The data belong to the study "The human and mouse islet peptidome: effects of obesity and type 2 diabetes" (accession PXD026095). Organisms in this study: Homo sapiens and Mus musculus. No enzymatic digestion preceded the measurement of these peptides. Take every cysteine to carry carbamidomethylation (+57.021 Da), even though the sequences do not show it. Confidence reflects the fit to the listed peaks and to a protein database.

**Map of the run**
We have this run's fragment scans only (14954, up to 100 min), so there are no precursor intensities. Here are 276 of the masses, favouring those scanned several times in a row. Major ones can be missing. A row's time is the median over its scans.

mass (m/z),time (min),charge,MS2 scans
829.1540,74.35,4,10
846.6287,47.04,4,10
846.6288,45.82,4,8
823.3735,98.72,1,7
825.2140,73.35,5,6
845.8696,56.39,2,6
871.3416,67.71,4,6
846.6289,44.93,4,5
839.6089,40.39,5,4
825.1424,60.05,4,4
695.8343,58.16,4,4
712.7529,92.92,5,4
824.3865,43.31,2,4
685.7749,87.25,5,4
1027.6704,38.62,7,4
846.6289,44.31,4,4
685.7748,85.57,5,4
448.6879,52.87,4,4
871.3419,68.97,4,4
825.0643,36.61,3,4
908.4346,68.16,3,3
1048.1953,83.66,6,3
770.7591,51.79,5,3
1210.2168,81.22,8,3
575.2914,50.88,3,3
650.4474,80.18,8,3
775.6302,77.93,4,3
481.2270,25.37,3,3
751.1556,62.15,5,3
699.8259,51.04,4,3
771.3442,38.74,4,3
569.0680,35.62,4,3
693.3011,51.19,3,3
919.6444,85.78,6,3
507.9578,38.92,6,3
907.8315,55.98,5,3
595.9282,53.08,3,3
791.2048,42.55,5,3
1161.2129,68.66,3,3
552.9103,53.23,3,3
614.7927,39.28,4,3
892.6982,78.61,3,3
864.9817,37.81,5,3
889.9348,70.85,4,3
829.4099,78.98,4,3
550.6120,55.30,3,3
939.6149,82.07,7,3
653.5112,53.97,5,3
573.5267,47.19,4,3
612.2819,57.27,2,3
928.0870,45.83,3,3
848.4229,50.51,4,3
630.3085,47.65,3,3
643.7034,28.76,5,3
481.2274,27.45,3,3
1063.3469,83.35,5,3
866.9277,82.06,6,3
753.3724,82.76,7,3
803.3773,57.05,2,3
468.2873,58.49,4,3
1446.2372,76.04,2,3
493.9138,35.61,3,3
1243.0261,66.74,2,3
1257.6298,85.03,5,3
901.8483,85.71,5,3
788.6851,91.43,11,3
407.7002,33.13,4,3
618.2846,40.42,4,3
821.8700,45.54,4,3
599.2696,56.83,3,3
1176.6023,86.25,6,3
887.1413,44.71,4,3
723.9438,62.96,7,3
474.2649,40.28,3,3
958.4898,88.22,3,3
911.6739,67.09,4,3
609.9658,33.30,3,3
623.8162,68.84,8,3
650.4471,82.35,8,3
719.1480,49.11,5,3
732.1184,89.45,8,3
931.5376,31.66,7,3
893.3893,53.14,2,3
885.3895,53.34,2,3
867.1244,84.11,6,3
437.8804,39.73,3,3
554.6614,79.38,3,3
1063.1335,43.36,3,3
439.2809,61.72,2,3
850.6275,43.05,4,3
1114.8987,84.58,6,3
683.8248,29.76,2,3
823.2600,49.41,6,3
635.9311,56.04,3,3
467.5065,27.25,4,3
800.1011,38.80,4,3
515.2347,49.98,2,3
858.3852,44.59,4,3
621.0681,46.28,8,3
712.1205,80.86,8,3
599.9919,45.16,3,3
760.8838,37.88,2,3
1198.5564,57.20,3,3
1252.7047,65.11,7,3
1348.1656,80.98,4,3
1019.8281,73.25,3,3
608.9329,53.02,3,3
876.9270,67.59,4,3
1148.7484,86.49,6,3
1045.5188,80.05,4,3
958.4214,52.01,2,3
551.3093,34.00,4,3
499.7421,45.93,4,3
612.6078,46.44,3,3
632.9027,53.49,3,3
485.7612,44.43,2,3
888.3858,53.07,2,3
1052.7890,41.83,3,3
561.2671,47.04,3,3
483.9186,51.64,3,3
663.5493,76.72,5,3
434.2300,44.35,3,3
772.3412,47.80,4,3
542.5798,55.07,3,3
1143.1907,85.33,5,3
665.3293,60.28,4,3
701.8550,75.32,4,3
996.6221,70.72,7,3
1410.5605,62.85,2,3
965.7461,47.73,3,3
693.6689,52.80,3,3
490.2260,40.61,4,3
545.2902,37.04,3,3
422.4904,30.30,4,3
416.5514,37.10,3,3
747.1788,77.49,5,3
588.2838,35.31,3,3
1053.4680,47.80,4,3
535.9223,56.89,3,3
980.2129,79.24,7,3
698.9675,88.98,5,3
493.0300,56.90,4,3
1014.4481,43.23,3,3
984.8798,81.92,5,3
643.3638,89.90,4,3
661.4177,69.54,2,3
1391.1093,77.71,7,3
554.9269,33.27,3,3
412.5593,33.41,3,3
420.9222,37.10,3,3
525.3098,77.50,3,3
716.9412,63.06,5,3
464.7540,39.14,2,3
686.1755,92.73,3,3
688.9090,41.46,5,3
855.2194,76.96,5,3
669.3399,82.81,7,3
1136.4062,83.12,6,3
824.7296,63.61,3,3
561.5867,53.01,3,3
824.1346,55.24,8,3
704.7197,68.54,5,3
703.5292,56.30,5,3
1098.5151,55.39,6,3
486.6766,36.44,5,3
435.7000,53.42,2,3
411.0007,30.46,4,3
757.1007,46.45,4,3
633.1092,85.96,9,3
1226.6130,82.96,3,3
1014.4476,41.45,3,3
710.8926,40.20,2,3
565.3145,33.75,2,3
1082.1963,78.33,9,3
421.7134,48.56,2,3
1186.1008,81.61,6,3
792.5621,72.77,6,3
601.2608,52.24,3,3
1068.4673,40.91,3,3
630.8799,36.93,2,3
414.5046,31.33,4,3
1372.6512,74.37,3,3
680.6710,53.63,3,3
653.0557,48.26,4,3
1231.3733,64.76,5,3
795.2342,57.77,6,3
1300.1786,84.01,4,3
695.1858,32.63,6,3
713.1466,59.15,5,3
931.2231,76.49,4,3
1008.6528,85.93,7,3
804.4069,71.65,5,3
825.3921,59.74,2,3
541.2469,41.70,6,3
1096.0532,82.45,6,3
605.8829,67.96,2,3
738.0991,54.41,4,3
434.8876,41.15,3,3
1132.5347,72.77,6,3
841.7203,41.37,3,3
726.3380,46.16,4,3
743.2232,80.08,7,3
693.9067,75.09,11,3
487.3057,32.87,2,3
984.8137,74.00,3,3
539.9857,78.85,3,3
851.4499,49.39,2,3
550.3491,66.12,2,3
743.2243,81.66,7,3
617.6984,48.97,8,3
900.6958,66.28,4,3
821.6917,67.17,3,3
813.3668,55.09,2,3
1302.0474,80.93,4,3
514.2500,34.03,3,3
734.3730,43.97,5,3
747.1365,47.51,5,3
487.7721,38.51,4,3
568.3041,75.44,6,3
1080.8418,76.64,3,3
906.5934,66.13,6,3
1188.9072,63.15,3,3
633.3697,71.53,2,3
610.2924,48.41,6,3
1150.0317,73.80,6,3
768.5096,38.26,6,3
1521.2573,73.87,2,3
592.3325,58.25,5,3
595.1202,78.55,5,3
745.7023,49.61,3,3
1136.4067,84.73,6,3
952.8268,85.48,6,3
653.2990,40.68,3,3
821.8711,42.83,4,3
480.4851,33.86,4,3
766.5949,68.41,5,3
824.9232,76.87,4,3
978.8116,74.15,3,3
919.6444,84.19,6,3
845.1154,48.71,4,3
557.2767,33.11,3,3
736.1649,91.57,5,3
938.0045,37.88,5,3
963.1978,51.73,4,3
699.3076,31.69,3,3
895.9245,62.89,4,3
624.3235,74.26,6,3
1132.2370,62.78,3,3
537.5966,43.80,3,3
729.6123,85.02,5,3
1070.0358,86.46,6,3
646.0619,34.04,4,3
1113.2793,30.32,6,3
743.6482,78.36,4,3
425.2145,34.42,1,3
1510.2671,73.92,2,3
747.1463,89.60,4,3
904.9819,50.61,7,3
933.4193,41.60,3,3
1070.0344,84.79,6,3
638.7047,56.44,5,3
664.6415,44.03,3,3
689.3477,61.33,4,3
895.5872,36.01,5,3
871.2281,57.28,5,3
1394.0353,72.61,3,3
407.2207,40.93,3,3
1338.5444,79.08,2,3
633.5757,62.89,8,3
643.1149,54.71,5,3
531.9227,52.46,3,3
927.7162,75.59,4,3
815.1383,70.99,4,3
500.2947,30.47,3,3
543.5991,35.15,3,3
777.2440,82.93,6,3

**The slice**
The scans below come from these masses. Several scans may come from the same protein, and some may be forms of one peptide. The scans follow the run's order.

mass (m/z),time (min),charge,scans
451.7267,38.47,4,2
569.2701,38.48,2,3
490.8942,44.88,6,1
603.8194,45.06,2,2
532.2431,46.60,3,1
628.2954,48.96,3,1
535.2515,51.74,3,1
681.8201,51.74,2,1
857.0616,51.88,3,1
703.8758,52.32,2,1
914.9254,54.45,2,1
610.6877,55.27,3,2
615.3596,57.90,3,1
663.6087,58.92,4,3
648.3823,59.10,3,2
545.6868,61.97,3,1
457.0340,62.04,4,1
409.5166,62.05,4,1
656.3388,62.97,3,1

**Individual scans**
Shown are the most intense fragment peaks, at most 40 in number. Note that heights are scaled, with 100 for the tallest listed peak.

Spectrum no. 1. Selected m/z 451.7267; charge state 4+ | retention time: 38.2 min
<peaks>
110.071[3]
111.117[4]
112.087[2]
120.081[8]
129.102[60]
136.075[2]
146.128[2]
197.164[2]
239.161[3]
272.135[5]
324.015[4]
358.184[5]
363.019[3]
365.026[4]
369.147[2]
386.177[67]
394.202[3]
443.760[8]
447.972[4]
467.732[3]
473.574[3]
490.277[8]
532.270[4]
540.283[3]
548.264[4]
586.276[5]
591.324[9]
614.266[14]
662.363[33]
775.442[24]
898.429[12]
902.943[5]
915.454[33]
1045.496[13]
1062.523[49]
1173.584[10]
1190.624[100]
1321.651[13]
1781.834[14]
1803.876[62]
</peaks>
Suggested sequence: RDNPMKFPCQRRAQ
Posterior probability: 90%
Protein: Complement C3 (C3, Q2UVX4, Bos taurus), a common contaminant
Marked peaks:
<peaks>
110.071[3] [n/a]
111.117[4] [n/a]
112.087[2] [imm R-NH3]
120.081[8] [imm F]
129.102[60] [n/a]
136.075[2] [n/a]
146.128[2] [n/a]
197.164[2] [n/a]
239.161[3] [n/a]
272.135[5] [b2]
324.015[4] [n/a]
358.184[5] [a3]
363.019[3] [n/a]
365.026[4] [n/a]
369.147[2] [b3-NH3]
386.177[67] [b3]
394.202[3] [n/a]
443.760[8] [n/a]
447.972[4] [n/a]
467.732[3] [n/a]
473.574[3] [y11+++]
490.277[8] [n/a]
532.270[4] [n/a]
540.283[3] [n/a]
548.264[4] [n/a]
586.276[5] [a5]
591.324[9] [n/a]
614.266[14] [b5]
662.363[33] [n/a]
775.442[24] [n/a]
898.429[12] [y7-NH3]
902.943[5] [n/a]
915.454[33] [y7]
1045.496[13] [y8-NH3]
1062.523[49] [y8]
1173.584[10] [y9-NH3]
1190.624[100] [y9]
1321.651[13] [y10]
1781.834[14] [n/a]
1803.876[62] [precursor]
</peaks>

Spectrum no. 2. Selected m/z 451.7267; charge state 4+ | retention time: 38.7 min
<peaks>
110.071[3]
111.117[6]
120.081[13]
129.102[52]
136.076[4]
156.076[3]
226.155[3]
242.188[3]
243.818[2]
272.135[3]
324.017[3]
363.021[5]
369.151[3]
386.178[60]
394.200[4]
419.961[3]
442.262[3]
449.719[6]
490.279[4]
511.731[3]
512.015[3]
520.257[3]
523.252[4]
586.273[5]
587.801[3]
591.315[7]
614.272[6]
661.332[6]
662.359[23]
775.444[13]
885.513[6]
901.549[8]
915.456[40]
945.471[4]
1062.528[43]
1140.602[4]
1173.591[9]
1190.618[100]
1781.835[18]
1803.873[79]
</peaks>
The same precursor as scan 1. The peaks in common include scan 1's b2, b3, b5, y7, y8 and y9.
Suggested sequence: RDNPMKFPCQRRAQ
Posterior probability: 90%
Protein: Complement C3 (C3, Q2UVX4, Bos taurus), a common contaminant
Marked peaks:
<peaks>
110.071[3] [n/a]
111.117[6] [n/a]
120.081[13] [imm F]
129.102[52] [n/a]
136.076[4] [n/a]
156.076[3] [n/a]
226.155[3] [n/a]
242.188[3] [n/a]
243.818[2] [n/a]
272.135[3] [b2]
324.017[3] [n/a]
363.021[5] [n/a]
369.151[3] [b3-NH3]
386.178[60] [b3]
394.200[4] [n/a]
419.961[3] [n/a]
442.262[3] [n/a]
449.719[6] [y7-NH3++]
490.279[4] [n/a]
511.731[3] [n/a]
512.015[3] [n/a]
520.257[3] [n/a]
523.252[4] [y8-NH3++]
586.273[5] [a5]
587.801[3] [n/a]
591.315[7] [n/a]
614.272[6] [b5]
661.332[6] [y10++]
662.359[23] [n/a]
775.444[13] [n/a]
885.513[6] [n/a]
901.549[8] [n/a]
915.456[40] [y7]
945.471[4] [n/a]
1062.528[43] [y8]
1140.602[4] [n/a]
1173.591[9] [y9-NH3]
1190.618[100] [y9]
1781.835[18] [n/a]
1803.873[79] [precursor]
</peaks>

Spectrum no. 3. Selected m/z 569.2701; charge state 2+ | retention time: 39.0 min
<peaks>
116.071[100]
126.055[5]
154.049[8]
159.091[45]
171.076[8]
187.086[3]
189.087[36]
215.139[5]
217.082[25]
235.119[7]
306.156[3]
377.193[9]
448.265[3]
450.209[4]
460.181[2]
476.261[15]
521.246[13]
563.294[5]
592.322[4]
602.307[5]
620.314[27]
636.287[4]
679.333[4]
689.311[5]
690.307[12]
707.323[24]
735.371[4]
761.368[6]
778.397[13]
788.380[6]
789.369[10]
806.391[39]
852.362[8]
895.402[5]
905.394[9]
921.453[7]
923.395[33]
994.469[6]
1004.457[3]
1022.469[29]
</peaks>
Suggested sequence: SEWGSPHAAVP
Posterior probability: 95%
Protein: Pancreatic polypeptide prohormone (PPY, P01298, Homo sapiens)
Marked peaks:
<peaks>
116.071[100] [y1]
126.055[5] [n/a]
154.049[8] [n/a]
159.091[45] [imm W]
171.076[8] [n/a]
187.086[3] [n/a]
189.087[36] [a2]
215.139[5] [y2]
217.082[25] [b2]
235.119[7] [internal-PH]
306.156[3] [internal-PHA]
377.193[9] [internal-PHAA]
448.265[3] [n/a]
450.209[4] [n/a]
460.181[2] [b4]
476.261[15] [internal-PHAAV]
521.246[13] [n/a]
563.294[5] [n/a]
592.322[4] [n/a]
602.307[5] [n/a]
620.314[27] [n/a]
636.287[4] [n/a]
679.333[4] [n/a]
689.311[5] [n/a]
690.307[12] [n/a]
707.323[24] [n/a]
735.371[4] [y8]
761.368[6] [n/a]
778.397[13] [n/a]
788.380[6] [n/a]
789.369[10] [n/a]
806.391[39] [n/a]
852.362[8] [b8]
895.402[5] [a9]
905.394[9] [b9-H2O]
921.453[7] [y9]
923.395[33] [b9]
994.469[6] [a10]
1004.457[3] [b10-H2O]
1022.469[29] [b10]
</peaks>

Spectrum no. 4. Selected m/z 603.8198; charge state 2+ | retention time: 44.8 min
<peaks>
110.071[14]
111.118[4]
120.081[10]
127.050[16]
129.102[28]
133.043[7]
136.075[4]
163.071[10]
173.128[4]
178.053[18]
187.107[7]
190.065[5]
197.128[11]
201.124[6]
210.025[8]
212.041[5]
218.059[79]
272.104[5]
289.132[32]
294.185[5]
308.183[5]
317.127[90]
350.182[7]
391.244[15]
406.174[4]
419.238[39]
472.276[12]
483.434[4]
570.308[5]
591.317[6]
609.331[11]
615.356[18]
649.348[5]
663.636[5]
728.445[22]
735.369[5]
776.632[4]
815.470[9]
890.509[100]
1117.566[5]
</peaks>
Suggested sequence: CGVPAIHPVLSG
Posterior probability: 90%
Protein: Chymotrypsinogen B2 (CTRB2, Q6GPI1, Homo sapiens) (or a close relative)
Marked peaks:
<peaks>
110.071[14] [imm H]
111.118[4] [n/a]
120.081[10] [n/a]
127.050[16] [n/a]
129.102[28] [n/a]
133.043[7] [a1]
136.075[4] [n/a]
163.071[10] [y2]
173.128[4] [internal-LS-CO]
178.053[18] [n/a]
187.107[7] [n/a]
190.065[5] [a2]
197.128[11] [internal-VP]
201.124[6] [internal-LS]
210.025[8] [n/a]
212.041[5] [n/a]
218.059[79] [b2]
272.104[5] [n/a]
289.132[32] [a3]
294.185[5] [n/a]
308.183[5] [n/a]
317.127[90] [b3]
350.182[7] [n/a]
391.244[15] [n/a]
406.174[4] [n/a]
419.238[39] [internal-PAIH]
472.276[12] [y5]
483.434[4] [n/a]
570.308[5] [n/a]
591.317[6] [n/a]
609.331[11] [y6]
615.356[18] [internal-PAIHPV]
649.348[5] [n/a]
663.636[5] [n/a]
728.445[22] [n/a]
735.369[5] [n/a]
776.632[4] [n/a]
815.470[9] [n/a]
890.509[100] [y9]
1117.566[5] [n/a]
</peaks>

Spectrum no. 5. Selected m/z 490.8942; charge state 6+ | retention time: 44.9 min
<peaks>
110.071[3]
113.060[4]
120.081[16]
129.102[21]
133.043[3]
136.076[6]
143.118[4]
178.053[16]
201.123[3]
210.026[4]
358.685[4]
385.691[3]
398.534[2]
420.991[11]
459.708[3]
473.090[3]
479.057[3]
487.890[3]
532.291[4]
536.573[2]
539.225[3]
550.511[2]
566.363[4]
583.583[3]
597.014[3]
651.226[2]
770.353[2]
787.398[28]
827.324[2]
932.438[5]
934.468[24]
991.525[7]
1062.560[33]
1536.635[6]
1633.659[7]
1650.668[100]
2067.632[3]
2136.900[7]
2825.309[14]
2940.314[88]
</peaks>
Suggested sequence: DLRKCCEDGMRDNPMKFPCQRRA
Posterior probability: 90%
Protein: Complement C3 (C3, Q2UVX4, Bos taurus), a common contaminant
Marked peaks:
<peaks>
110.071[3] [n/a]
113.060[4] [n/a]
120.081[16] [imm F]
129.102[21] [n/a]
133.043[3] [imm C(cam)]
136.076[6] [n/a]
143.118[4] [n/a]
178.053[16] [n/a]
201.123[3] [a2]
210.026[4] [n/a]
358.685[4] [n/a]
385.691[3] [y6-NH3++]
398.534[2] [y9+++]
420.991[11] [n/a]
459.708[3] [n/a]
473.090[3] [n/a]
479.057[3] [n/a]
487.890[3] [precursor-H2O^6]
532.291[4] [n/a]
536.573[2] [n/a]
539.225[3] [b8++]
550.511[2] [n/a]
566.363[4] [n/a]
583.583[3] [n/a]
597.014[3] [n/a]
651.226[2] [n/a]
770.353[2] [n/a]
787.398[28] [y6]
827.324[2] [n/a]
932.438[5] [y15++]
934.468[24] [y7]
991.525[7] [n/a]
1062.560[33] [y8]
1536.635[6] [b12]
1633.659[7] [b13-NH3]
1650.668[100] [b13]
2067.632[3] [n/a]
2136.900[7] [b17-NH3]
2825.309[14] [y22]
2940.314[88] [precursor]
</peaks>

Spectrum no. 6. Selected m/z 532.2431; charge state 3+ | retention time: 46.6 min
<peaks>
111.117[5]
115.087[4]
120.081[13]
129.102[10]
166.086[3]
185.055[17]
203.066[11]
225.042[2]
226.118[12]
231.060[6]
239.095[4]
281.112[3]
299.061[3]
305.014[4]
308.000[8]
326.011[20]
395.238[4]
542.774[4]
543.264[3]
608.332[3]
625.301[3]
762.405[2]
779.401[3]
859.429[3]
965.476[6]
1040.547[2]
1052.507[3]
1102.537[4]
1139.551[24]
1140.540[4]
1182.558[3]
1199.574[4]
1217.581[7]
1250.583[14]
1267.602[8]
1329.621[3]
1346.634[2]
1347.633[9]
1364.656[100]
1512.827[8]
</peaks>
Suggested sequence: DDPQSSWDRVKDF
Posterior probability: 99%
Protein: Apolipoprotein A-I (APOA1, P15497, Bos taurus), a common contaminant
Marked peaks:
<peaks>
111.117[5] [n/a]
115.087[4] [n/a]
120.081[13] [imm F]
129.102[10] [n/a]
166.086[3] [y1]
185.055[17] [n/a]
203.066[11] [a2]
225.042[2] [n/a]
226.118[12] [internal-PQ]
231.060[6] [b2]
239.095[4] [n/a]
281.112[3] [y2]
299.061[3] [n/a]
305.014[4] [n/a]
308.000[8] [n/a]
326.011[20] [n/a]
395.238[4] [n/a]
542.774[4] [n/a]
543.264[3] [n/a]
608.332[3] [n/a]
625.301[3] [y10-H2O++]
762.405[2] [n/a]
779.401[3] [y6]
859.429[3] [n/a]
965.476[6] [y7]
1040.547[2] [n/a]
1052.507[3] [y8]
1102.537[4] [n/a]
1139.551[24] [y9]
1140.540[4] [n/a]
1182.558[3] [n/a]
1199.574[4] [n/a]
1217.581[7] [n/a]
1250.583[14] [y10-NH3]
1267.602[8] [y10]
1329.621[3] [n/a]
1346.634[2] [y11-H2O]
1347.633[9] [y11-NH3]
1364.656[100] [y11]
1512.827[8] [n/a]
</peaks>

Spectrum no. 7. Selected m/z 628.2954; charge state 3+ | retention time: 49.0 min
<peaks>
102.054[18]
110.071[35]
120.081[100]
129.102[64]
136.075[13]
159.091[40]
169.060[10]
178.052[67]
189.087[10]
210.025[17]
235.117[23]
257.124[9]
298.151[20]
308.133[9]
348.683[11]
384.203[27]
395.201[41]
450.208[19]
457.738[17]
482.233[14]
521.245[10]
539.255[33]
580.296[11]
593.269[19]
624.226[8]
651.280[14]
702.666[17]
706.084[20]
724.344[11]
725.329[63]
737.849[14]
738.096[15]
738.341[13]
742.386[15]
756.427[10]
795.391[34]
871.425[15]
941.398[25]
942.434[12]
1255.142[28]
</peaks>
Suggested sequence: HKEDTLAFSEWGSPHAA
Posterior probability: 90%
Protein: Pancreatic polypeptide prohormone (PPY, P01298, Homo sapiens)
Marked peaks:
<peaks>
102.054[18] [imm E]
110.071[35] [imm H]
120.081[100] [imm F]
129.102[64] [n/a]
136.075[13] [n/a]
159.091[40] [imm W]
169.060[10] [n/a]
178.052[67] [n/a]
189.087[10] [n/a]
210.025[17] [n/a]
235.117[23] [internal-PH]
257.124[9] [n/a]
298.151[20] [y3]
308.133[9] [n/a]
348.683[11] [n/a]
384.203[27] [n/a]
395.201[41] [b3]
450.208[19] [n/a]
457.738[17] [n/a]
482.233[14] [y5]
521.245[10] [y6-H2O]
539.255[33] [y6]
580.296[11] [n/a]
593.269[19] [b5-H2O]
624.226[8] [n/a]
651.280[14] [n/a]
702.666[17] [n/a]
706.084[20] [n/a]
724.344[11] [b6]
725.329[63] [y7]
737.849[14] [n/a]
738.096[15] [n/a]
738.341[13] [n/a]
742.386[15] [n/a]
756.427[10] [n/a]
795.391[34] [b7]
871.425[15] [n/a]
941.398[25] [y9]
942.434[12] [n/a]
1255.142[28] [n/a]
</peaks>

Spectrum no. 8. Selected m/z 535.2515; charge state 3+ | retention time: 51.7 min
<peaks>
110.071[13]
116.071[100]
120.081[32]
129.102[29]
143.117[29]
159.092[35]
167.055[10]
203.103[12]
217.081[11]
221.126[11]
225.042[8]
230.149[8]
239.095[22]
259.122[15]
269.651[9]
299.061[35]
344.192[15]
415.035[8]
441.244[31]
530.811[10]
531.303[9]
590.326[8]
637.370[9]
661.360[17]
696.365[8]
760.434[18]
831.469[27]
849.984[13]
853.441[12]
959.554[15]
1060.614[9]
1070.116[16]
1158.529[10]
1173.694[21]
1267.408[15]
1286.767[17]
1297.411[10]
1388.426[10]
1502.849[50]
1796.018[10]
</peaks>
Suggested sequence: HKEDTLAFSEWGSP
Posterior probability: 60%
Protein: Pancreatic polypeptide prohormone (PPY, P01298, Homo sapiens), if the peptide is right
Marked peaks:
<peaks>
110.071[13] [imm H]
116.071[100] [y1]
120.081[32] [imm F]
129.102[29] [n/a]
143.117[29] [n/a]
159.092[35] [imm W]
167.055[10] [n/a]
203.103[12] [y2]
217.081[11] [n/a]
221.126[11] [n/a]
225.042[8] [n/a]
230.149[8] [n/a]
239.095[22] [n/a]
259.122[15] [n/a]
269.651[9] [n/a]
299.061[35] [n/a]
344.192[15] [n/a]
415.035[8] [n/a]
441.244[31] [n/a]
530.811[10] [n/a]
531.303[9] [n/a]
590.326[8] [n/a]
637.370[9] [n/a]
661.360[17] [n/a]
696.365[8] [n/a]
760.434[18] [n/a]
831.469[27] [n/a]
849.984[13] [n/a]
853.441[12] [n/a]
959.554[15] [n/a]
1060.614[9] [n/a]
1070.116[16] [n/a]
1158.529[10] [b10]
1173.694[21] [n/a]
1267.408[15] [n/a]
1286.767[17] [n/a]
1297.411[10] [n/a]
1388.426[10] [n/a]
1502.849[50] [n/a]
1796.018[10] [n/a]
</peaks>

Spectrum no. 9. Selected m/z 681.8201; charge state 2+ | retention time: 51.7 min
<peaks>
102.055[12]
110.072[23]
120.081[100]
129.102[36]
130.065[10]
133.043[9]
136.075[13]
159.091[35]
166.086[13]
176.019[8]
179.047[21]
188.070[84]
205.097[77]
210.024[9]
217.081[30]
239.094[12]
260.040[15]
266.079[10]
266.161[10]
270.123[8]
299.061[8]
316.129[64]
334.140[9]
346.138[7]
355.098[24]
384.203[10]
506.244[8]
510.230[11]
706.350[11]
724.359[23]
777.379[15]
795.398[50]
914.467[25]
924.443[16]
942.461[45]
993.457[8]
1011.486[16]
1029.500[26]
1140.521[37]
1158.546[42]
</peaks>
Compared with scan 7, this peptide measures about 520.24 Da lighter. Shared peaks include scan 7's b6 and b7. Shifted by that mass: scan 7's y7 to 205.097 (y1 here).
Suggested sequence: HKEDTLAFSEW
Posterior probability: 98%
Protein: Pancreatic polypeptide prohormone (PPY, P01298, Homo sapiens)
Marked peaks:
<peaks>
102.055[12] [imm E]
110.072[23] [imm H]
120.081[100] [imm F]
129.102[36] [n/a]
130.065[10] [n/a]
133.043[9] [n/a]
136.075[13] [n/a]
159.091[35] [imm W]
166.086[13] [n/a]
176.019[8] [n/a]
179.047[21] [n/a]
188.070[84] [n/a]
205.097[77] [y1]
210.024[9] [n/a]
217.081[30] [internal-DT]
239.094[12] [n/a]
260.040[15] [n/a]
266.079[10] [n/a]
266.161[10] [b2]
270.123[8] [n/a]
299.061[8] [n/a]
316.129[64] [y2-H2O]
334.140[9] [y2]
346.138[7] [n/a]
355.098[24] [n/a]
384.203[10] [n/a]
506.244[8] [b9-H2O++]
510.230[11] [b4]
706.350[11] [b6-H2O]
724.359[23] [b6]
777.379[15] [n/a]
795.398[50] [b7]
914.467[25] [a8]
924.443[16] [n/a]
942.461[45] [b8]
993.457[8] [n/a]
1011.486[16] [b9-H2O]
1029.500[26] [b9]
1140.521[37] [b10-H2O]
1158.546[42] [b10]
</peaks>

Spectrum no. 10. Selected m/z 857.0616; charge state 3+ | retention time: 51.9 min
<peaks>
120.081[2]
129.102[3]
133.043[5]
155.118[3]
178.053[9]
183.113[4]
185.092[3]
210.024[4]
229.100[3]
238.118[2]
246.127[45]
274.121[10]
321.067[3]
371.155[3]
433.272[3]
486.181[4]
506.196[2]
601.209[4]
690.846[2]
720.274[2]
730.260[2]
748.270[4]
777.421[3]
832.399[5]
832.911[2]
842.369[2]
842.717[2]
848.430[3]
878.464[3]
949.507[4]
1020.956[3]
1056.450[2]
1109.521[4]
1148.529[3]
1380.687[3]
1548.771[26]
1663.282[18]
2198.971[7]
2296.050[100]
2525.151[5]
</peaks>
Suggested sequence: CLPSADDDFPAGTLCATTGWGKTK
Posterior probability: 90%
Protein: Chymotrypsinogen B2 (CTRB2, Q6GPI1, Homo sapiens) (or a close relative)
Marked peaks:
<peaks>
120.081[2] [imm F]
129.102[3] [y1-H2O]
133.043[5] [a1]
155.118[3] [n/a]
178.053[9] [n/a]
183.113[4] [n/a]
185.092[3] [internal-PS]
210.024[4] [n/a]
229.100[3] [n/a]
238.118[2] [n/a]
246.127[45] [a2]
274.121[10] [b2]
321.067[3] [n/a]
371.155[3] [internal-PSAD]
433.272[3] [y4]
486.181[4] [internal-PSADD]
506.196[2] [n/a]
601.209[4] [internal-PSADDD]
690.846[2] [y13++]
720.274[2] [n/a]
730.260[2] [n/a]
748.270[4] [n/a]
777.421[3] [y7]
832.399[5] [n/a]
832.911[2] [n/a]
842.369[2] [n/a]
842.717[2] [n/a]
848.430[3] [y16++]
878.464[3] [y8]
949.507[4] [y9]
1020.956[3] [y19++]
1056.450[2] [n/a]
1109.521[4] [y10]
1148.529[3] [y22++]
1380.687[3] [y13]
1548.771[26] [y15]
1663.282[18] [n/a]
2198.971[7] [y21]
2296.050[100] [y22]
2525.151[5] [n/a]
</peaks>

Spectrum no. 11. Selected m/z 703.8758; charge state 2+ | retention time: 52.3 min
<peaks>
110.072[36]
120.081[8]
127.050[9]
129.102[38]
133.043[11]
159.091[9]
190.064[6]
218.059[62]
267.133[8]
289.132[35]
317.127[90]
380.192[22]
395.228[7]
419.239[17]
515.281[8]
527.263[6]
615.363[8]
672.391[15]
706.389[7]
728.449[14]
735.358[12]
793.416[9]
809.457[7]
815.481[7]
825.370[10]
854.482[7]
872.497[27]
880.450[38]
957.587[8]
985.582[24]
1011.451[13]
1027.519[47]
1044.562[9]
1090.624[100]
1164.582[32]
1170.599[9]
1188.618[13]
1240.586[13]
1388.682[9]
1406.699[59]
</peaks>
Compared with scan 4, the neutral mass is about 200.11 Da heavier. The peaks in common include scan 4's b2 and b3. Moved by the same mass: that scan's y5 to 672.391 (y7 here), y6 to 809.457 (y8 here), y9 to 1090.624 (y11 here).
Suggested sequence: CGVPAIHPVLSGLS
Posterior probability: 90%
Protein: Chymotrypsinogen B2 (CTRB2, Q6GPI1, Homo sapiens) (or a close relative)
Marked peaks:
<peaks>
110.072[36] [imm H]
120.081[8] [n/a]
127.050[9] [n/a]
129.102[38] [n/a]
133.043[11] [a1]
159.091[9] [n/a]
190.064[6] [a2]
218.059[62] [b2]
267.133[8] [n/a]
289.132[35] [a3]
317.127[90] [b3]
380.192[22] [n/a]
395.228[7] [n/a]
419.239[17] [internal-PAIH]
515.281[8] [n/a]
527.263[6] [n/a]
615.363[8] [internal-PAIHPV]
672.391[15] [y7]
706.389[7] [n/a]
728.449[14] [n/a]
735.358[12] [b7]
793.416[9] [n/a]
809.457[7] [y8]
815.481[7] [n/a]
825.370[10] [n/a]
854.482[7] [n/a]
872.497[27] [n/a]
880.450[38] [n/a]
957.587[8] [n/a]
985.582[24] [n/a]
1011.451[13] [n/a]
1027.519[47] [n/a]
1044.562[9] [b10]
1090.624[100] [y11]
1164.582[32] [n/a]
1170.599[9] [b12-H2O]
1188.618[13] [b12]
1240.586[13] [n/a]
1388.682[9] [n/a]
1406.699[59] [n/a]
</peaks>

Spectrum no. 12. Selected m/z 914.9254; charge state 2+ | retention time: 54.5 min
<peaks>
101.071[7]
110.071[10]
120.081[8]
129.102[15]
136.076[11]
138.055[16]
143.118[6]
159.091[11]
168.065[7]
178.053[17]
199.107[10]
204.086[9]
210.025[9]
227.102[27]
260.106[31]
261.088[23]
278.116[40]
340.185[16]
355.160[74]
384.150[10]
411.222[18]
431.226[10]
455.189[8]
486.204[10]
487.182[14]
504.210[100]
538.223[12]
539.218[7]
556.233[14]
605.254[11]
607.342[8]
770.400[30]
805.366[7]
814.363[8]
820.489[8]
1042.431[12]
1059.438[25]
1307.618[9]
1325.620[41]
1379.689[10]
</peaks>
Suggested sequence: APLEPVYPGDNATPEQM
Posterior probability: 90%
Protein: Pancreatic polypeptide prohormone (PPY, P01298, Homo sapiens)
Marked peaks:
<peaks>
101.071[7] [imm Q]
110.071[10] [n/a]
120.081[8] [n/a]
129.102[15] [n/a]
136.076[11] [imm Y]
138.055[16] [n/a]
143.118[6] [n/a]
159.091[11] [n/a]
168.065[7] [n/a]
178.053[17] [n/a]
199.107[10] [internal-TP]
204.086[9] [n/a]
210.025[9] [n/a]
227.102[27] [internal-EP]
260.106[31] [y2-H2O]
261.088[23] [y2-NH3]
278.116[40] [y2]
340.185[16] [internal-PLE]
355.160[74] [internal-PEQ]
384.150[10] [internal-PGDN]
411.222[18] [b4]
431.226[10] [n/a]
455.189[8] [internal-PGDNA]
486.204[10] [y4-H2O]
487.182[14] [y4-NH3]
504.210[100] [y4]
538.223[12] [n/a]
539.218[7] [n/a]
556.233[14] [internal-PGDNAT]
605.254[11] [y5]
607.342[8] [b6]
770.400[30] [b7]
805.366[7] [n/a]
814.363[8] [n/a]
820.489[8] [n/a]
1042.431[12] [n/a]
1059.438[25] [y10]
1307.618[9] [b13-H2O]
1325.620[41] [b13]
1379.689[10] [n/a]
</peaks>

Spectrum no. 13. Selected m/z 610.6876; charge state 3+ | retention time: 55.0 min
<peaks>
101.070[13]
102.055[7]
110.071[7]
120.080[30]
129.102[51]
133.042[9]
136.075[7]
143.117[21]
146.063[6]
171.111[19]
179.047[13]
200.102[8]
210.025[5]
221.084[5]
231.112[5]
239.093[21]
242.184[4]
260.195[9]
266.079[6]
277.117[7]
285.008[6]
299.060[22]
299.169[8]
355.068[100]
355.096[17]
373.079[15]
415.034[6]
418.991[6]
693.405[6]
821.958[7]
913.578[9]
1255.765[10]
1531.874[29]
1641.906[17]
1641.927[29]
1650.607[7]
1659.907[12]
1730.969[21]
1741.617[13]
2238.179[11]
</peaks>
Suggested sequence: VAQFEASALGKQLNLKL
Posterior probability: 90%
Protein: Apolipoprotein A-I (APOA1, P15497, Bos taurus), a common contaminant
Marked peaks:
<peaks>
101.070[13] [imm Q]
102.055[7] [imm E]
110.071[7] [n/a]
120.080[30] [imm F]
129.102[51] [n/a]
133.042[9] [n/a]
136.075[7] [n/a]
143.117[21] [a2]
146.063[6] [n/a]
171.111[19] [b2]
179.047[13] [n/a]
200.102[8] [n/a]
210.025[5] [n/a]
221.084[5] [n/a]
231.112[5] [n/a]
239.093[21] [n/a]
242.184[4] [y2-H2O]
260.195[9] [y2]
266.079[6] [n/a]
277.117[7] [n/a]
285.008[6] [n/a]
299.060[22] [n/a]
299.169[8] [b3]
355.068[100] [n/a]
355.096[17] [n/a]
373.079[15] [n/a]
415.034[6] [n/a]
418.991[6] [n/a]
693.405[6] [n/a]
821.958[7] [y15-NH3++]
913.578[9] [y8]
1255.765[10] [y12]
1531.874[29] [y14]
1641.906[17] [n/a]
1641.927[29] [y15-H2O]
1650.607[7] [n/a]
1659.907[12] [n/a]
1730.969[21] [y16]
1741.617[13] [n/a]
2238.179[11] [n/a]
</peaks>

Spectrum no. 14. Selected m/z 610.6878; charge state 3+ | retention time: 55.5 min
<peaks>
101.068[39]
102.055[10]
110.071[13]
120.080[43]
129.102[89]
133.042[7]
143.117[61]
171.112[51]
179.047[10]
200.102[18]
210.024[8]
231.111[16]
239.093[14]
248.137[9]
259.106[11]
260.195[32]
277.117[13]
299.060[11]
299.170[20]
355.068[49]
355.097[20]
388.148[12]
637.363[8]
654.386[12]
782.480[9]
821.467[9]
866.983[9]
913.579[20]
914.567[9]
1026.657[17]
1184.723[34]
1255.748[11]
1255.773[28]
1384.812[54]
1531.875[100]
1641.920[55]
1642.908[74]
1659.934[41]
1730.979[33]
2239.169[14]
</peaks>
The same precursor as scan 13. Shared peaks include that scan's b2, b3, y2, y8, y12, y14 and y16.
Suggested sequence: VAQFEASALGKQLNLKL
Posterior probability: 99%
Protein: Apolipoprotein A-I (APOA1, P15497, Bos taurus), a common contaminant
Marked peaks:
<peaks>
101.068[39] [n/a]
102.055[10] [imm E]
110.071[13] [n/a]
120.080[43] [imm F]
129.102[89] [n/a]
133.042[7] [n/a]
143.117[61] [a2]
171.112[51] [b2]
179.047[10] [n/a]
200.102[18] [internal-AQ]
210.024[8] [n/a]
231.111[16] [n/a]
239.093[14] [n/a]
248.137[9] [n/a]
259.106[11] [internal-FE-H2O]
260.195[32] [y2]
277.117[13] [internal-FE]
299.060[11] [n/a]
299.170[20] [b3]
355.068[49] [n/a]
355.097[20] [n/a]
388.148[12] [n/a]
637.363[8] [n/a]
654.386[12] [n/a]
782.480[9] [n/a]
821.467[9] [y15-H2O++]
866.983[9] [n/a]
913.579[20] [y8]
914.567[9] [n/a]
1026.657[17] [y9]
1184.723[34] [y11]
1255.748[11] [n/a]
1255.773[28] [y12]
1384.812[54] [y13]
1531.875[100] [y14]
1641.920[55] [y15-H2O]
1642.908[74] [y15-NH3]
1659.934[41] [y15]
1730.979[33] [y16]
2239.169[14] [n/a]
</peaks>

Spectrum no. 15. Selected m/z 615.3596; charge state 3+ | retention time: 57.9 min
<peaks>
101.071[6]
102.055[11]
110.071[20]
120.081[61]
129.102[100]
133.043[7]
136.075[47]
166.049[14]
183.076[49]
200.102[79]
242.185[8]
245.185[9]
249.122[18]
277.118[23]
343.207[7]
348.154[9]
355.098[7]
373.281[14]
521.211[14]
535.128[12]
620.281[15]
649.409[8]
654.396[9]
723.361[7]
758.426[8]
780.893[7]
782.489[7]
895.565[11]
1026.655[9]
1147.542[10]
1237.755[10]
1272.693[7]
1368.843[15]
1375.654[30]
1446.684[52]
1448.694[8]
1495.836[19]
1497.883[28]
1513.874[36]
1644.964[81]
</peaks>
Suggested sequence: AQFEASALGKQLNLKLL
Posterior probability: 90%
Protein: Apolipoprotein A-I (APOA1, P15497, Bos taurus), a common contaminant
Marked peaks:
<peaks>
101.071[6] [imm Q]
102.055[11] [imm E]
110.071[20] [n/a]
120.081[61] [imm F]
129.102[100] [n/a]
133.043[7] [n/a]
136.075[47] [n/a]
166.049[14] [n/a]
183.076[49] [b2-NH3]
200.102[79] [b2]
242.185[8] [n/a]
245.185[9] [y2]
249.122[18] [n/a]
277.118[23] [n/a]
343.207[7] [n/a]
348.154[9] [internal-FEA]
355.098[7] [n/a]
373.281[14] [y3]
521.211[14] [n/a]
535.128[12] [n/a]
620.281[15] [n/a]
649.409[8] [y12++]
654.396[9] [n/a]
723.361[7] [n/a]
758.426[8] [n/a]
780.893[7] [n/a]
782.489[7] [n/a]
895.565[11] [n/a]
1026.655[9] [y9]
1147.542[10] [n/a]
1237.755[10] [n/a]
1272.693[7] [n/a]
1368.843[15] [y13]
1375.654[30] [n/a]
1446.684[52] [n/a]
1448.694[8] [n/a]
1495.836[19] [n/a]
1497.883[28] [y14]
1513.874[36] [n/a]
1644.964[81] [y15]
</peaks>

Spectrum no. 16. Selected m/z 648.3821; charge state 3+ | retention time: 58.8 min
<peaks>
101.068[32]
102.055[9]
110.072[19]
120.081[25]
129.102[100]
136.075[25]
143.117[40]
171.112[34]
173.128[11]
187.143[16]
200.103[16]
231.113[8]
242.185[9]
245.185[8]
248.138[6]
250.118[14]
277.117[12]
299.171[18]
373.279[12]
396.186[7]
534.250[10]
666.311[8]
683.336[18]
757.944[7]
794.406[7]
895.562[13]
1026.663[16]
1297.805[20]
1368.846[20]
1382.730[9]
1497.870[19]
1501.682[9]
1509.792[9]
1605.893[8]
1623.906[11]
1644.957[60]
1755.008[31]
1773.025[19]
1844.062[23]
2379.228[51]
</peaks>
Compared with scan 15, the neutral mass is about 99.07 Da heavier. Shared peaks include that scan's y2, y3, y9, y13 and y15. Moved by the same mass: scan 15's b2 to 299.171 (b3 here).
Suggested sequence: VAQFEASALGKQLNLKLL
Posterior probability: 99%
Protein: Apolipoprotein A-I (APOA1, P15497, Bos taurus), a common contaminant
Marked peaks:
<peaks>
101.068[32] [n/a]
102.055[9] [imm E]
110.072[19] [n/a]
120.081[25] [imm F]
129.102[100] [n/a]
136.075[25] [n/a]
143.117[40] [a2]
171.112[34] [b2]
173.128[11] [n/a]
187.143[16] [y3++]
200.103[16] [internal-AQ]
231.113[8] [n/a]
242.185[9] [internal-LK]
245.185[8] [y2]
248.138[6] [n/a]
250.118[14] [n/a]
277.117[12] [internal-FE]
299.171[18] [b3]
373.279[12] [y3]
396.186[7] [n/a]
534.250[10] [n/a]
666.311[8] [n/a]
683.336[18] [n/a]
757.944[7] [n/a]
794.406[7] [n/a]
895.562[13] [n/a]
1026.663[16] [y9]
1297.805[20] [y12]
1368.846[20] [y13]
1382.730[9] [n/a]
1497.870[19] [n/a]
1501.682[9] [n/a]
1509.792[9] [n/a]
1605.893[8] [n/a]
1623.906[11] [n/a]
1644.957[60] [y15]
1755.008[31] [y16-H2O]
1773.025[19] [y16]
1844.062[23] [y17]
2379.228[51] [n/a]
</peaks>

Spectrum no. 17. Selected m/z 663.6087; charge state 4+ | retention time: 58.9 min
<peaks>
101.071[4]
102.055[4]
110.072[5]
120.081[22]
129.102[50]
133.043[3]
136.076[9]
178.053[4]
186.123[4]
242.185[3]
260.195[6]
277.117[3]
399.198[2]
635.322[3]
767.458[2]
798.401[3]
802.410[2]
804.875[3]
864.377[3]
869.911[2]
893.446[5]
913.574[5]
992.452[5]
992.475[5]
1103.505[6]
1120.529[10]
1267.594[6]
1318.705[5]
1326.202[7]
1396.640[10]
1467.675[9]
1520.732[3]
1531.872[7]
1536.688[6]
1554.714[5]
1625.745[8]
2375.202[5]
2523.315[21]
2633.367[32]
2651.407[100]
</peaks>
Relative to scan 14, the neutral mass is about 821.36 Da heavier. Shared peaks include that scan's y2, y8 and y14. Moved by the same mass: that scan's b2 to 992.475 (b9 here), b3 to 1120.529 (b10 here).
Suggested sequence: KDSGRDYVAQFEASALGKQLNLKL
Posterior probability: 90%
Protein: Apolipoprotein A-I (APOA1, P15497, Bos taurus), a common contaminant
Marked peaks:
<peaks>
101.071[4] [imm Q]
102.055[4] [imm E]
110.072[5] [n/a]
120.081[22] [imm F]
129.102[50] [n/a]
133.043[3] [n/a]
136.076[9] [imm Y]
178.053[4] [n/a]
186.123[4] [n/a]
242.185[3] [y2-H2O]
260.195[6] [y2]
277.117[3] [n/a]
399.198[2] [n/a]
635.322[3] [n/a]
767.458[2] [n/a]
798.401[3] [n/a]
802.410[2] [n/a]
804.875[3] [n/a]
864.377[3] [n/a]
869.911[2] [b16++]
893.446[5] [n/a]
913.574[5] [y8]
992.452[5] [n/a]
992.475[5] [b9]
1103.505[6] [b10-NH3]
1120.529[10] [b10]
1267.594[6] [b11]
1318.705[5] [n/a]
1326.202[7] [precursor++]
1396.640[10] [b12]
1467.675[9] [b13]
1520.732[3] [n/a]
1531.872[7] [y14]
1536.688[6] [b14-H2O]
1554.714[5] [b14]
1625.745[8] [b15]
2375.202[5] [b22-NH3]
2523.315[21] [y23]
2633.367[32] [n/a]
2651.407[100] [precursor]
</peaks>

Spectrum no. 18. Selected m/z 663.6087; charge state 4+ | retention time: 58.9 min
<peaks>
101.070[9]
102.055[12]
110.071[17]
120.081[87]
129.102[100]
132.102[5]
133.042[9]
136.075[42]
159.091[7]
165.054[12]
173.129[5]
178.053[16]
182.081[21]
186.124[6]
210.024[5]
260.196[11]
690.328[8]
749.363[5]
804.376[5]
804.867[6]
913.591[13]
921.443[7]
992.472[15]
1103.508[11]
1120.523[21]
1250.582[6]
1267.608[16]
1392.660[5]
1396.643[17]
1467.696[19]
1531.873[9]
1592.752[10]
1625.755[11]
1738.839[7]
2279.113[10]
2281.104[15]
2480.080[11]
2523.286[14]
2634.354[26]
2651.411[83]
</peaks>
The same precursor as scan 17 and at about the same time. Recurring here: that scan's b11, b12, b13, b15, y2, y8, y14 and y23.
Suggested sequence: KDSGRDYVAQFEASALGKQLNLKL
Posterior probability: 99%
Protein: Apolipoprotein A-I (APOA1, P15497, Bos taurus), a common contaminant
Marked peaks:
<peaks>
101.070[9] [imm Q]
102.055[12] [imm E]
110.071[17] [n/a]
120.081[87] [imm F]
129.102[100] [n/a]
132.102[5] [y1]
133.042[9] [n/a]
136.075[42] [imm Y]
159.091[7] [n/a]
165.054[12] [n/a]
173.129[5] [n/a]
178.053[16] [n/a]
182.081[21] [n/a]
186.124[6] [internal-GK]
210.024[5] [n/a]
260.196[11] [y2]
690.328[8] [b12-NH3++]
749.363[5] [n/a]
804.376[5] [b7-H2O]
804.867[6] [b15-NH3++]
913.591[13] [y8]
921.443[7] [b8]
992.472[15] [b9]
1103.508[11] [b10-NH3]
1120.523[21] [b10]
1250.582[6] [b11-NH3]
1267.608[16] [b11]
1392.660[5] [n/a]
1396.643[17] [b12]
1467.696[19] [b13]
1531.873[9] [y14]
1592.752[10] [n/a]
1625.755[11] [b15]
1738.839[7] [b16]
2279.113[10] [b21]
2281.104[15] [n/a]
2480.080[11] [n/a]
2523.286[14] [y23]
2634.354[26] [n/a]
2651.411[83] [precursor]
</peaks>

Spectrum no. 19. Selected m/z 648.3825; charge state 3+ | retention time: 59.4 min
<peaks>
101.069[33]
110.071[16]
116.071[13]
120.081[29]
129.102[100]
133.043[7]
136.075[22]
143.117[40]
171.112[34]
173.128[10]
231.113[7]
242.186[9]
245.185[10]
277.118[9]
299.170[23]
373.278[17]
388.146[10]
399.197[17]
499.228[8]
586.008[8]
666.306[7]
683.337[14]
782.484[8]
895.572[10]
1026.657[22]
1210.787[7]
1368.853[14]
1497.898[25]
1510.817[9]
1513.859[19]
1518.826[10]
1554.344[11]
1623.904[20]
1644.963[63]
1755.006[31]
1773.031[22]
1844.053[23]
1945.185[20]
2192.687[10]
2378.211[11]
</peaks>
Same precursor as scan 16. Shared peaks include scan 16's b3, y2, y3, y9, y13, y15, y16 and y17.
Suggested sequence: VAQFEASALGKQLNLKLL
Posterior probability: 99%
Protein: Apolipoprotein A-I (APOA1, P15497, Bos taurus), a common contaminant
Marked peaks:
<peaks>
101.069[33] [n/a]
110.071[16] [n/a]
116.071[13] [n/a]
120.081[29] [imm F]
129.102[100] [n/a]
133.043[7] [n/a]
136.075[22] [n/a]
143.117[40] [a2]
171.112[34] [b2]
173.128[10] [n/a]
231.113[7] [n/a]
242.186[9] [internal-LK]
245.185[10] [y2]
277.118[9] [internal-FE]
299.170[23] [b3]
373.278[17] [y3]
388.146[10] [n/a]
399.197[17] [n/a]
499.228[8] [n/a]
586.008[8] [n/a]
666.306[7] [n/a]
683.337[14] [n/a]
782.484[8] [n/a]
895.572[10] [n/a]
1026.657[22] [y9]
1210.787[7] [y11]
1368.853[14] [y13]
1497.898[25] [y14]
1510.817[9] [n/a]
1513.859[19] [n/a]
1518.826[10] [n/a]
1554.344[11] [n/a]
1623.904[20] [n/a]
1644.963[63] [y15]
1755.006[31] [y16-H2O]
1773.031[22] [y16]
1844.053[23] [y17]
1945.185[20] [n/a]
2192.687[10] [n/a]
2378.211[11] [n/a]
</peaks>

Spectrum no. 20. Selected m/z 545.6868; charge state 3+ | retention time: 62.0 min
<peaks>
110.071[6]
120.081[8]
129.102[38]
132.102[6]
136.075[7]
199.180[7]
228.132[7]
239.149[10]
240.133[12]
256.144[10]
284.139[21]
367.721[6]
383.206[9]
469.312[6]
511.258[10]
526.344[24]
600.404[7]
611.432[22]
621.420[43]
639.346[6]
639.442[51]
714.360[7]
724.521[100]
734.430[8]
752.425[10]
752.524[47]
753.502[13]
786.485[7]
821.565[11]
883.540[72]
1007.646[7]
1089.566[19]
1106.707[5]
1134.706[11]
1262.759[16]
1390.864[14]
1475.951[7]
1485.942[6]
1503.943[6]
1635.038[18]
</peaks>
Suggested sequence: ARVAKLIPWVQKIL
Posterior probability: 99%
Protein: Chymotrypsinogen B2 (CTRB2, Q6GPI1, Homo sapiens)
Marked peaks:
<peaks>
110.071[6] [n/a]
120.081[8] [n/a]
129.102[38] [n/a]
132.102[6] [y1]
136.075[7] [n/a]
199.180[7] [n/a]
228.132[7] [internal-VQ]
239.149[10] [n/a]
240.133[12] [n/a]
256.144[10] [internal-PW-CO]
284.139[21] [internal-PW]
367.721[6] [n/a]
383.206[9] [internal-PWV]
469.312[6] [internal-VQKI]
511.258[10] [n/a]
526.344[24] [b5]
600.404[7] [y5]
611.432[22] [n/a]
621.420[43] [b6-H2O]
639.346[6] [n/a]
639.442[51] [n/a]
714.360[7] [n/a]
724.521[100] [a7]
734.430[8] [n/a]
752.425[10] [n/a]
752.524[47] [b7]
753.502[13] [n/a]
786.485[7] [y6]
821.565[11] [n/a]
883.540[72] [y7]
1007.646[7] [n/a]
1089.566[19] [n/a]
1106.707[5] [n/a]
1134.706[11] [b10]
1262.759[16] [b11]
1390.864[14] [b12]
1475.951[7] [a13]
1485.942[6] [b13-H2O]
1503.943[6] [b13]
1635.038[18] [precursor]
</peaks>

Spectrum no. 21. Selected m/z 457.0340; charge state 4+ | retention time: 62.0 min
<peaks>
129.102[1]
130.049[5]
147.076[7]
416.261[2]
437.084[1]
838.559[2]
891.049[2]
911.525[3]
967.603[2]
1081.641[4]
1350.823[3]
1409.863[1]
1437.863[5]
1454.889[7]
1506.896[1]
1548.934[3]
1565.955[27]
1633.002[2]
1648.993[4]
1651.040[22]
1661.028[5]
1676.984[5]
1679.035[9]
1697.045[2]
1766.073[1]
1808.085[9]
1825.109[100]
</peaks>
Suggested sequence: RVLRSILENLRSKIQ
Posterior probability: 99%
Protein: Fibrinogen beta chain (FGB, P02675, Homo sapiens)
Marked peaks:
<peaks>
129.102[1] [n/a]
130.049[5] [y1-NH3]
147.076[7] [y1]
416.261[2] [n/a]
437.084[1] [n/a]
838.559[2] [b7]
891.049[2] [n/a]
911.525[3] [n/a]
967.603[2] [b8]
1081.641[4] [b9]
1350.823[3] [b11]
1409.863[1] [a12]
1437.863[5] [b12]
1454.889[7] [n/a]
1506.896[1] [n/a]
1548.934[3] [b13-NH3]
1565.955[27] [b13]
1633.002[2] [n/a]
1648.993[4] [n/a]
1651.040[22] [a14]
1661.028[5] [b14-H2O]
1676.984[5] [n/a]
1679.035[9] [b14]
1697.045[2] [n/a]
1766.073[1] [n/a]
1808.085[9] [n/a]
1825.109[100] [precursor]
</peaks>

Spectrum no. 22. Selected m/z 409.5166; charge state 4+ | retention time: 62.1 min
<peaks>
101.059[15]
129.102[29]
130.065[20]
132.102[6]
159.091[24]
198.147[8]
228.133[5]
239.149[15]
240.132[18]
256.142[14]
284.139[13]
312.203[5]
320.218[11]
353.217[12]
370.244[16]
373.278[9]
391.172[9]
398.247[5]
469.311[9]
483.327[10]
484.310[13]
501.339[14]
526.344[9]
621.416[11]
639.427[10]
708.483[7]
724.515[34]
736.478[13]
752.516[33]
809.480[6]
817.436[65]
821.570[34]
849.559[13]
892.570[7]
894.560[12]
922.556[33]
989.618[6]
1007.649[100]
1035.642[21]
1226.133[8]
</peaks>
Same neutral mass as scan 20, in a different charge state and at about the same time. Shared peaks include that scan's b5, b7 and y1.
Suggested sequence: ARVAKLIPWVQKIL
Posterior probability: 99%
Protein: Chymotrypsinogen B2 (CTRB2, Q6GPI1, Homo sapiens)
Marked peaks:
<peaks>
101.059[15] [n/a]
129.102[29] [n/a]
130.065[20] [n/a]
132.102[6] [y1]
159.091[24] [imm W]
198.147[8] [n/a]
228.133[5] [n/a]
239.149[15] [n/a]
240.132[18] [n/a]
256.142[14] [n/a]
284.139[13] [n/a]
312.203[5] [n/a]
320.218[11] [b6++]
353.217[12] [n/a]
370.244[16] [internal-QKI]
373.278[9] [y3]
391.172[9] [n/a]
398.247[5] [b4]
469.311[9] [internal-VQKI]
483.327[10] [y4-H2O]
484.310[13] [y4-NH3]
501.339[14] [y4]
526.344[9] [b5]
621.416[11] [b6-H2O]
639.427[10] [b6]
708.483[7] [n/a]
724.515[34] [a7]
736.478[13] [n/a]
752.516[33] [b7]
809.480[6] [n/a]
817.436[65] [n/a]
821.570[34] [a8]
849.559[13] [b8]
892.570[7] [n/a]
894.560[12] [n/a]
922.556[33] [n/a]
989.618[6] [n/a]
1007.649[100] [a9]
1035.642[21] [b9]
1226.133[8] [n/a]
</peaks>

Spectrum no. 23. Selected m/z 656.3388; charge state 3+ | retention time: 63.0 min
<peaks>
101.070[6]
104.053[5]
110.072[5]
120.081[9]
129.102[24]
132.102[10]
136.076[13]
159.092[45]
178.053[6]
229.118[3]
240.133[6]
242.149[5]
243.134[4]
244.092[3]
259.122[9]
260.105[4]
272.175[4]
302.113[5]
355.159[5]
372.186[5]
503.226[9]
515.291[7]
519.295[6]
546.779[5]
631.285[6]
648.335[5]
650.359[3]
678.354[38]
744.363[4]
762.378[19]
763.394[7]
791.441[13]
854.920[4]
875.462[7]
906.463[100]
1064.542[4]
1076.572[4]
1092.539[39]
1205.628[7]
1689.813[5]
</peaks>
Suggested sequence: TRVSAYIDWINEKMQL
Posterior probability: 99%
Protein: Chymotrypsin-C (CTRC, Q99895, Homo sapiens)
Marked peaks:
<peaks>
101.070[6] [imm Q]
104.053[5] [imm M]
110.072[5] [n/a]
120.081[9] [n/a]
129.102[24] [n/a]
132.102[10] [y1]
136.076[13] [imm Y]
159.092[45] [imm W]
178.053[6] [n/a]
229.118[3] [internal-ID]
240.133[6] [n/a]
242.149[5] [y2-H2O]
243.134[4] [y2-NH3]
244.092[3] [internal-NE]
259.122[9] [n/a]
260.105[4] [internal-MQ]
272.175[4] [n/a]
302.113[5] [internal-DW]
355.159[5] [n/a]
372.186[5] [internal-NEK]
503.226[9] [internal-NEKM]
515.291[7] [b5]
519.295[6] [y4]
546.779[5] [b9++]
631.285[6] [n/a]
648.335[5] [y5]
650.359[3] [a6]
678.354[38] [b6]
744.363[4] [y6-H2O]
762.378[19] [y6]
763.394[7] [n/a]
791.441[13] [b7]
854.920[4] [n/a]
875.462[7] [y7]
906.463[100] [b8]
1064.542[4] [a9]
1076.572[4] [n/a]
1092.539[39] [b9]
1205.628[7] [b10]
1689.813[5] [n/a]
</peaks>

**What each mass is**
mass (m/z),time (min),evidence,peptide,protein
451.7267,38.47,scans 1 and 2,RDNPMKFPCQRRAQ,"C3 of Bos taurus, a contaminant"
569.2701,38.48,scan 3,SEWGSPHAAVP,PPY
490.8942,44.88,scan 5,DLRKCCEDGMRDNPMKFPCQRRA,"C3 of Bos taurus, a contaminant"
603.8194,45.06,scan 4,CGVPAIHPVLSG,CTRB2 (or a close relative)
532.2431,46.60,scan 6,DDPQSSWDRVKDF,"APOA1 of Bos taurus, a contaminant"
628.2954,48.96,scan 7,HKEDTLAFSEWGSPHAA,PPY
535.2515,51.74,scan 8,HKEDTLAFSEWGSP (uncertain),"PPY, if the peptide is right"
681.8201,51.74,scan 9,HKEDTLAFSEW,PPY
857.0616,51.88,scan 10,CLPSADDDFPAGTLCATTGWGKTK,CTRB2 (or a close relative)
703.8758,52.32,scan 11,CGVPAIHPVLSGLS,CTRB2 (or a close relative)
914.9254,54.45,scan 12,APLEPVYPGDNATPEQM,PPY
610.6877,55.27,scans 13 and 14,VAQFEASALGKQLNLKL,"APOA1 of Bos taurus, a contaminant"
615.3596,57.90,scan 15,AQFEASALGKQLNLKLL,"APOA1 of Bos taurus, a contaminant"
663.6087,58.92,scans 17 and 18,KDSGRDYVAQFEASALGKQLNLKL,"APOA1 of Bos taurus, a contaminant"
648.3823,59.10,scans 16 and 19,VAQFEASALGKQLNLKLL,"APOA1 of Bos taurus, a contaminant"
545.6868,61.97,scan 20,ARVAKLIPWVQKIL,CTRB2
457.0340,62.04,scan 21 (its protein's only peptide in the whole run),RVLRSILENLRSKIQ,FGB (rests on one peptide)
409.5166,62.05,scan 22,ARVAKLIPWVQKIL,CTRB2
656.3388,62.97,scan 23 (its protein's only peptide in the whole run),TRVSAYIDWINEKMQL,CTRC (rests on one peptide)

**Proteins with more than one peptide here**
- Scans 1, 2 and 5: 2 peptides of Complement C3 (C3, Q2UVX4, Bos taurus), a common contaminant. These scans cover residues 687-710 of its 1661 residues.
- Scans 3, 7, 9 and 12: 4 peptides of Pancreatic polypeptide prohormone (PPY, P01298, Homo sapiens). These scans cover residues 30-46 and 69-87 of its 95 residues. Scan 8 may belong here too.
- Scans 4, 10, 11, 20 and 22: 4 peptides of Chymotrypsinogen B2 (CTRB2, Q6GPI1, Homo sapiens). These scans cover residues 19-32, 140-163 and 247-260 of its 263 residues. 3 of the peptides could also come from a close relative.
- Scans 6, 13, 14, 15, 16, 17, 18 and 19: 5 peptides of Apolipoprotein A-I (APOA1, P15497, Bos taurus), a common contaminant. These scans cover residues 25-37 and 46-70 of its 265 residues.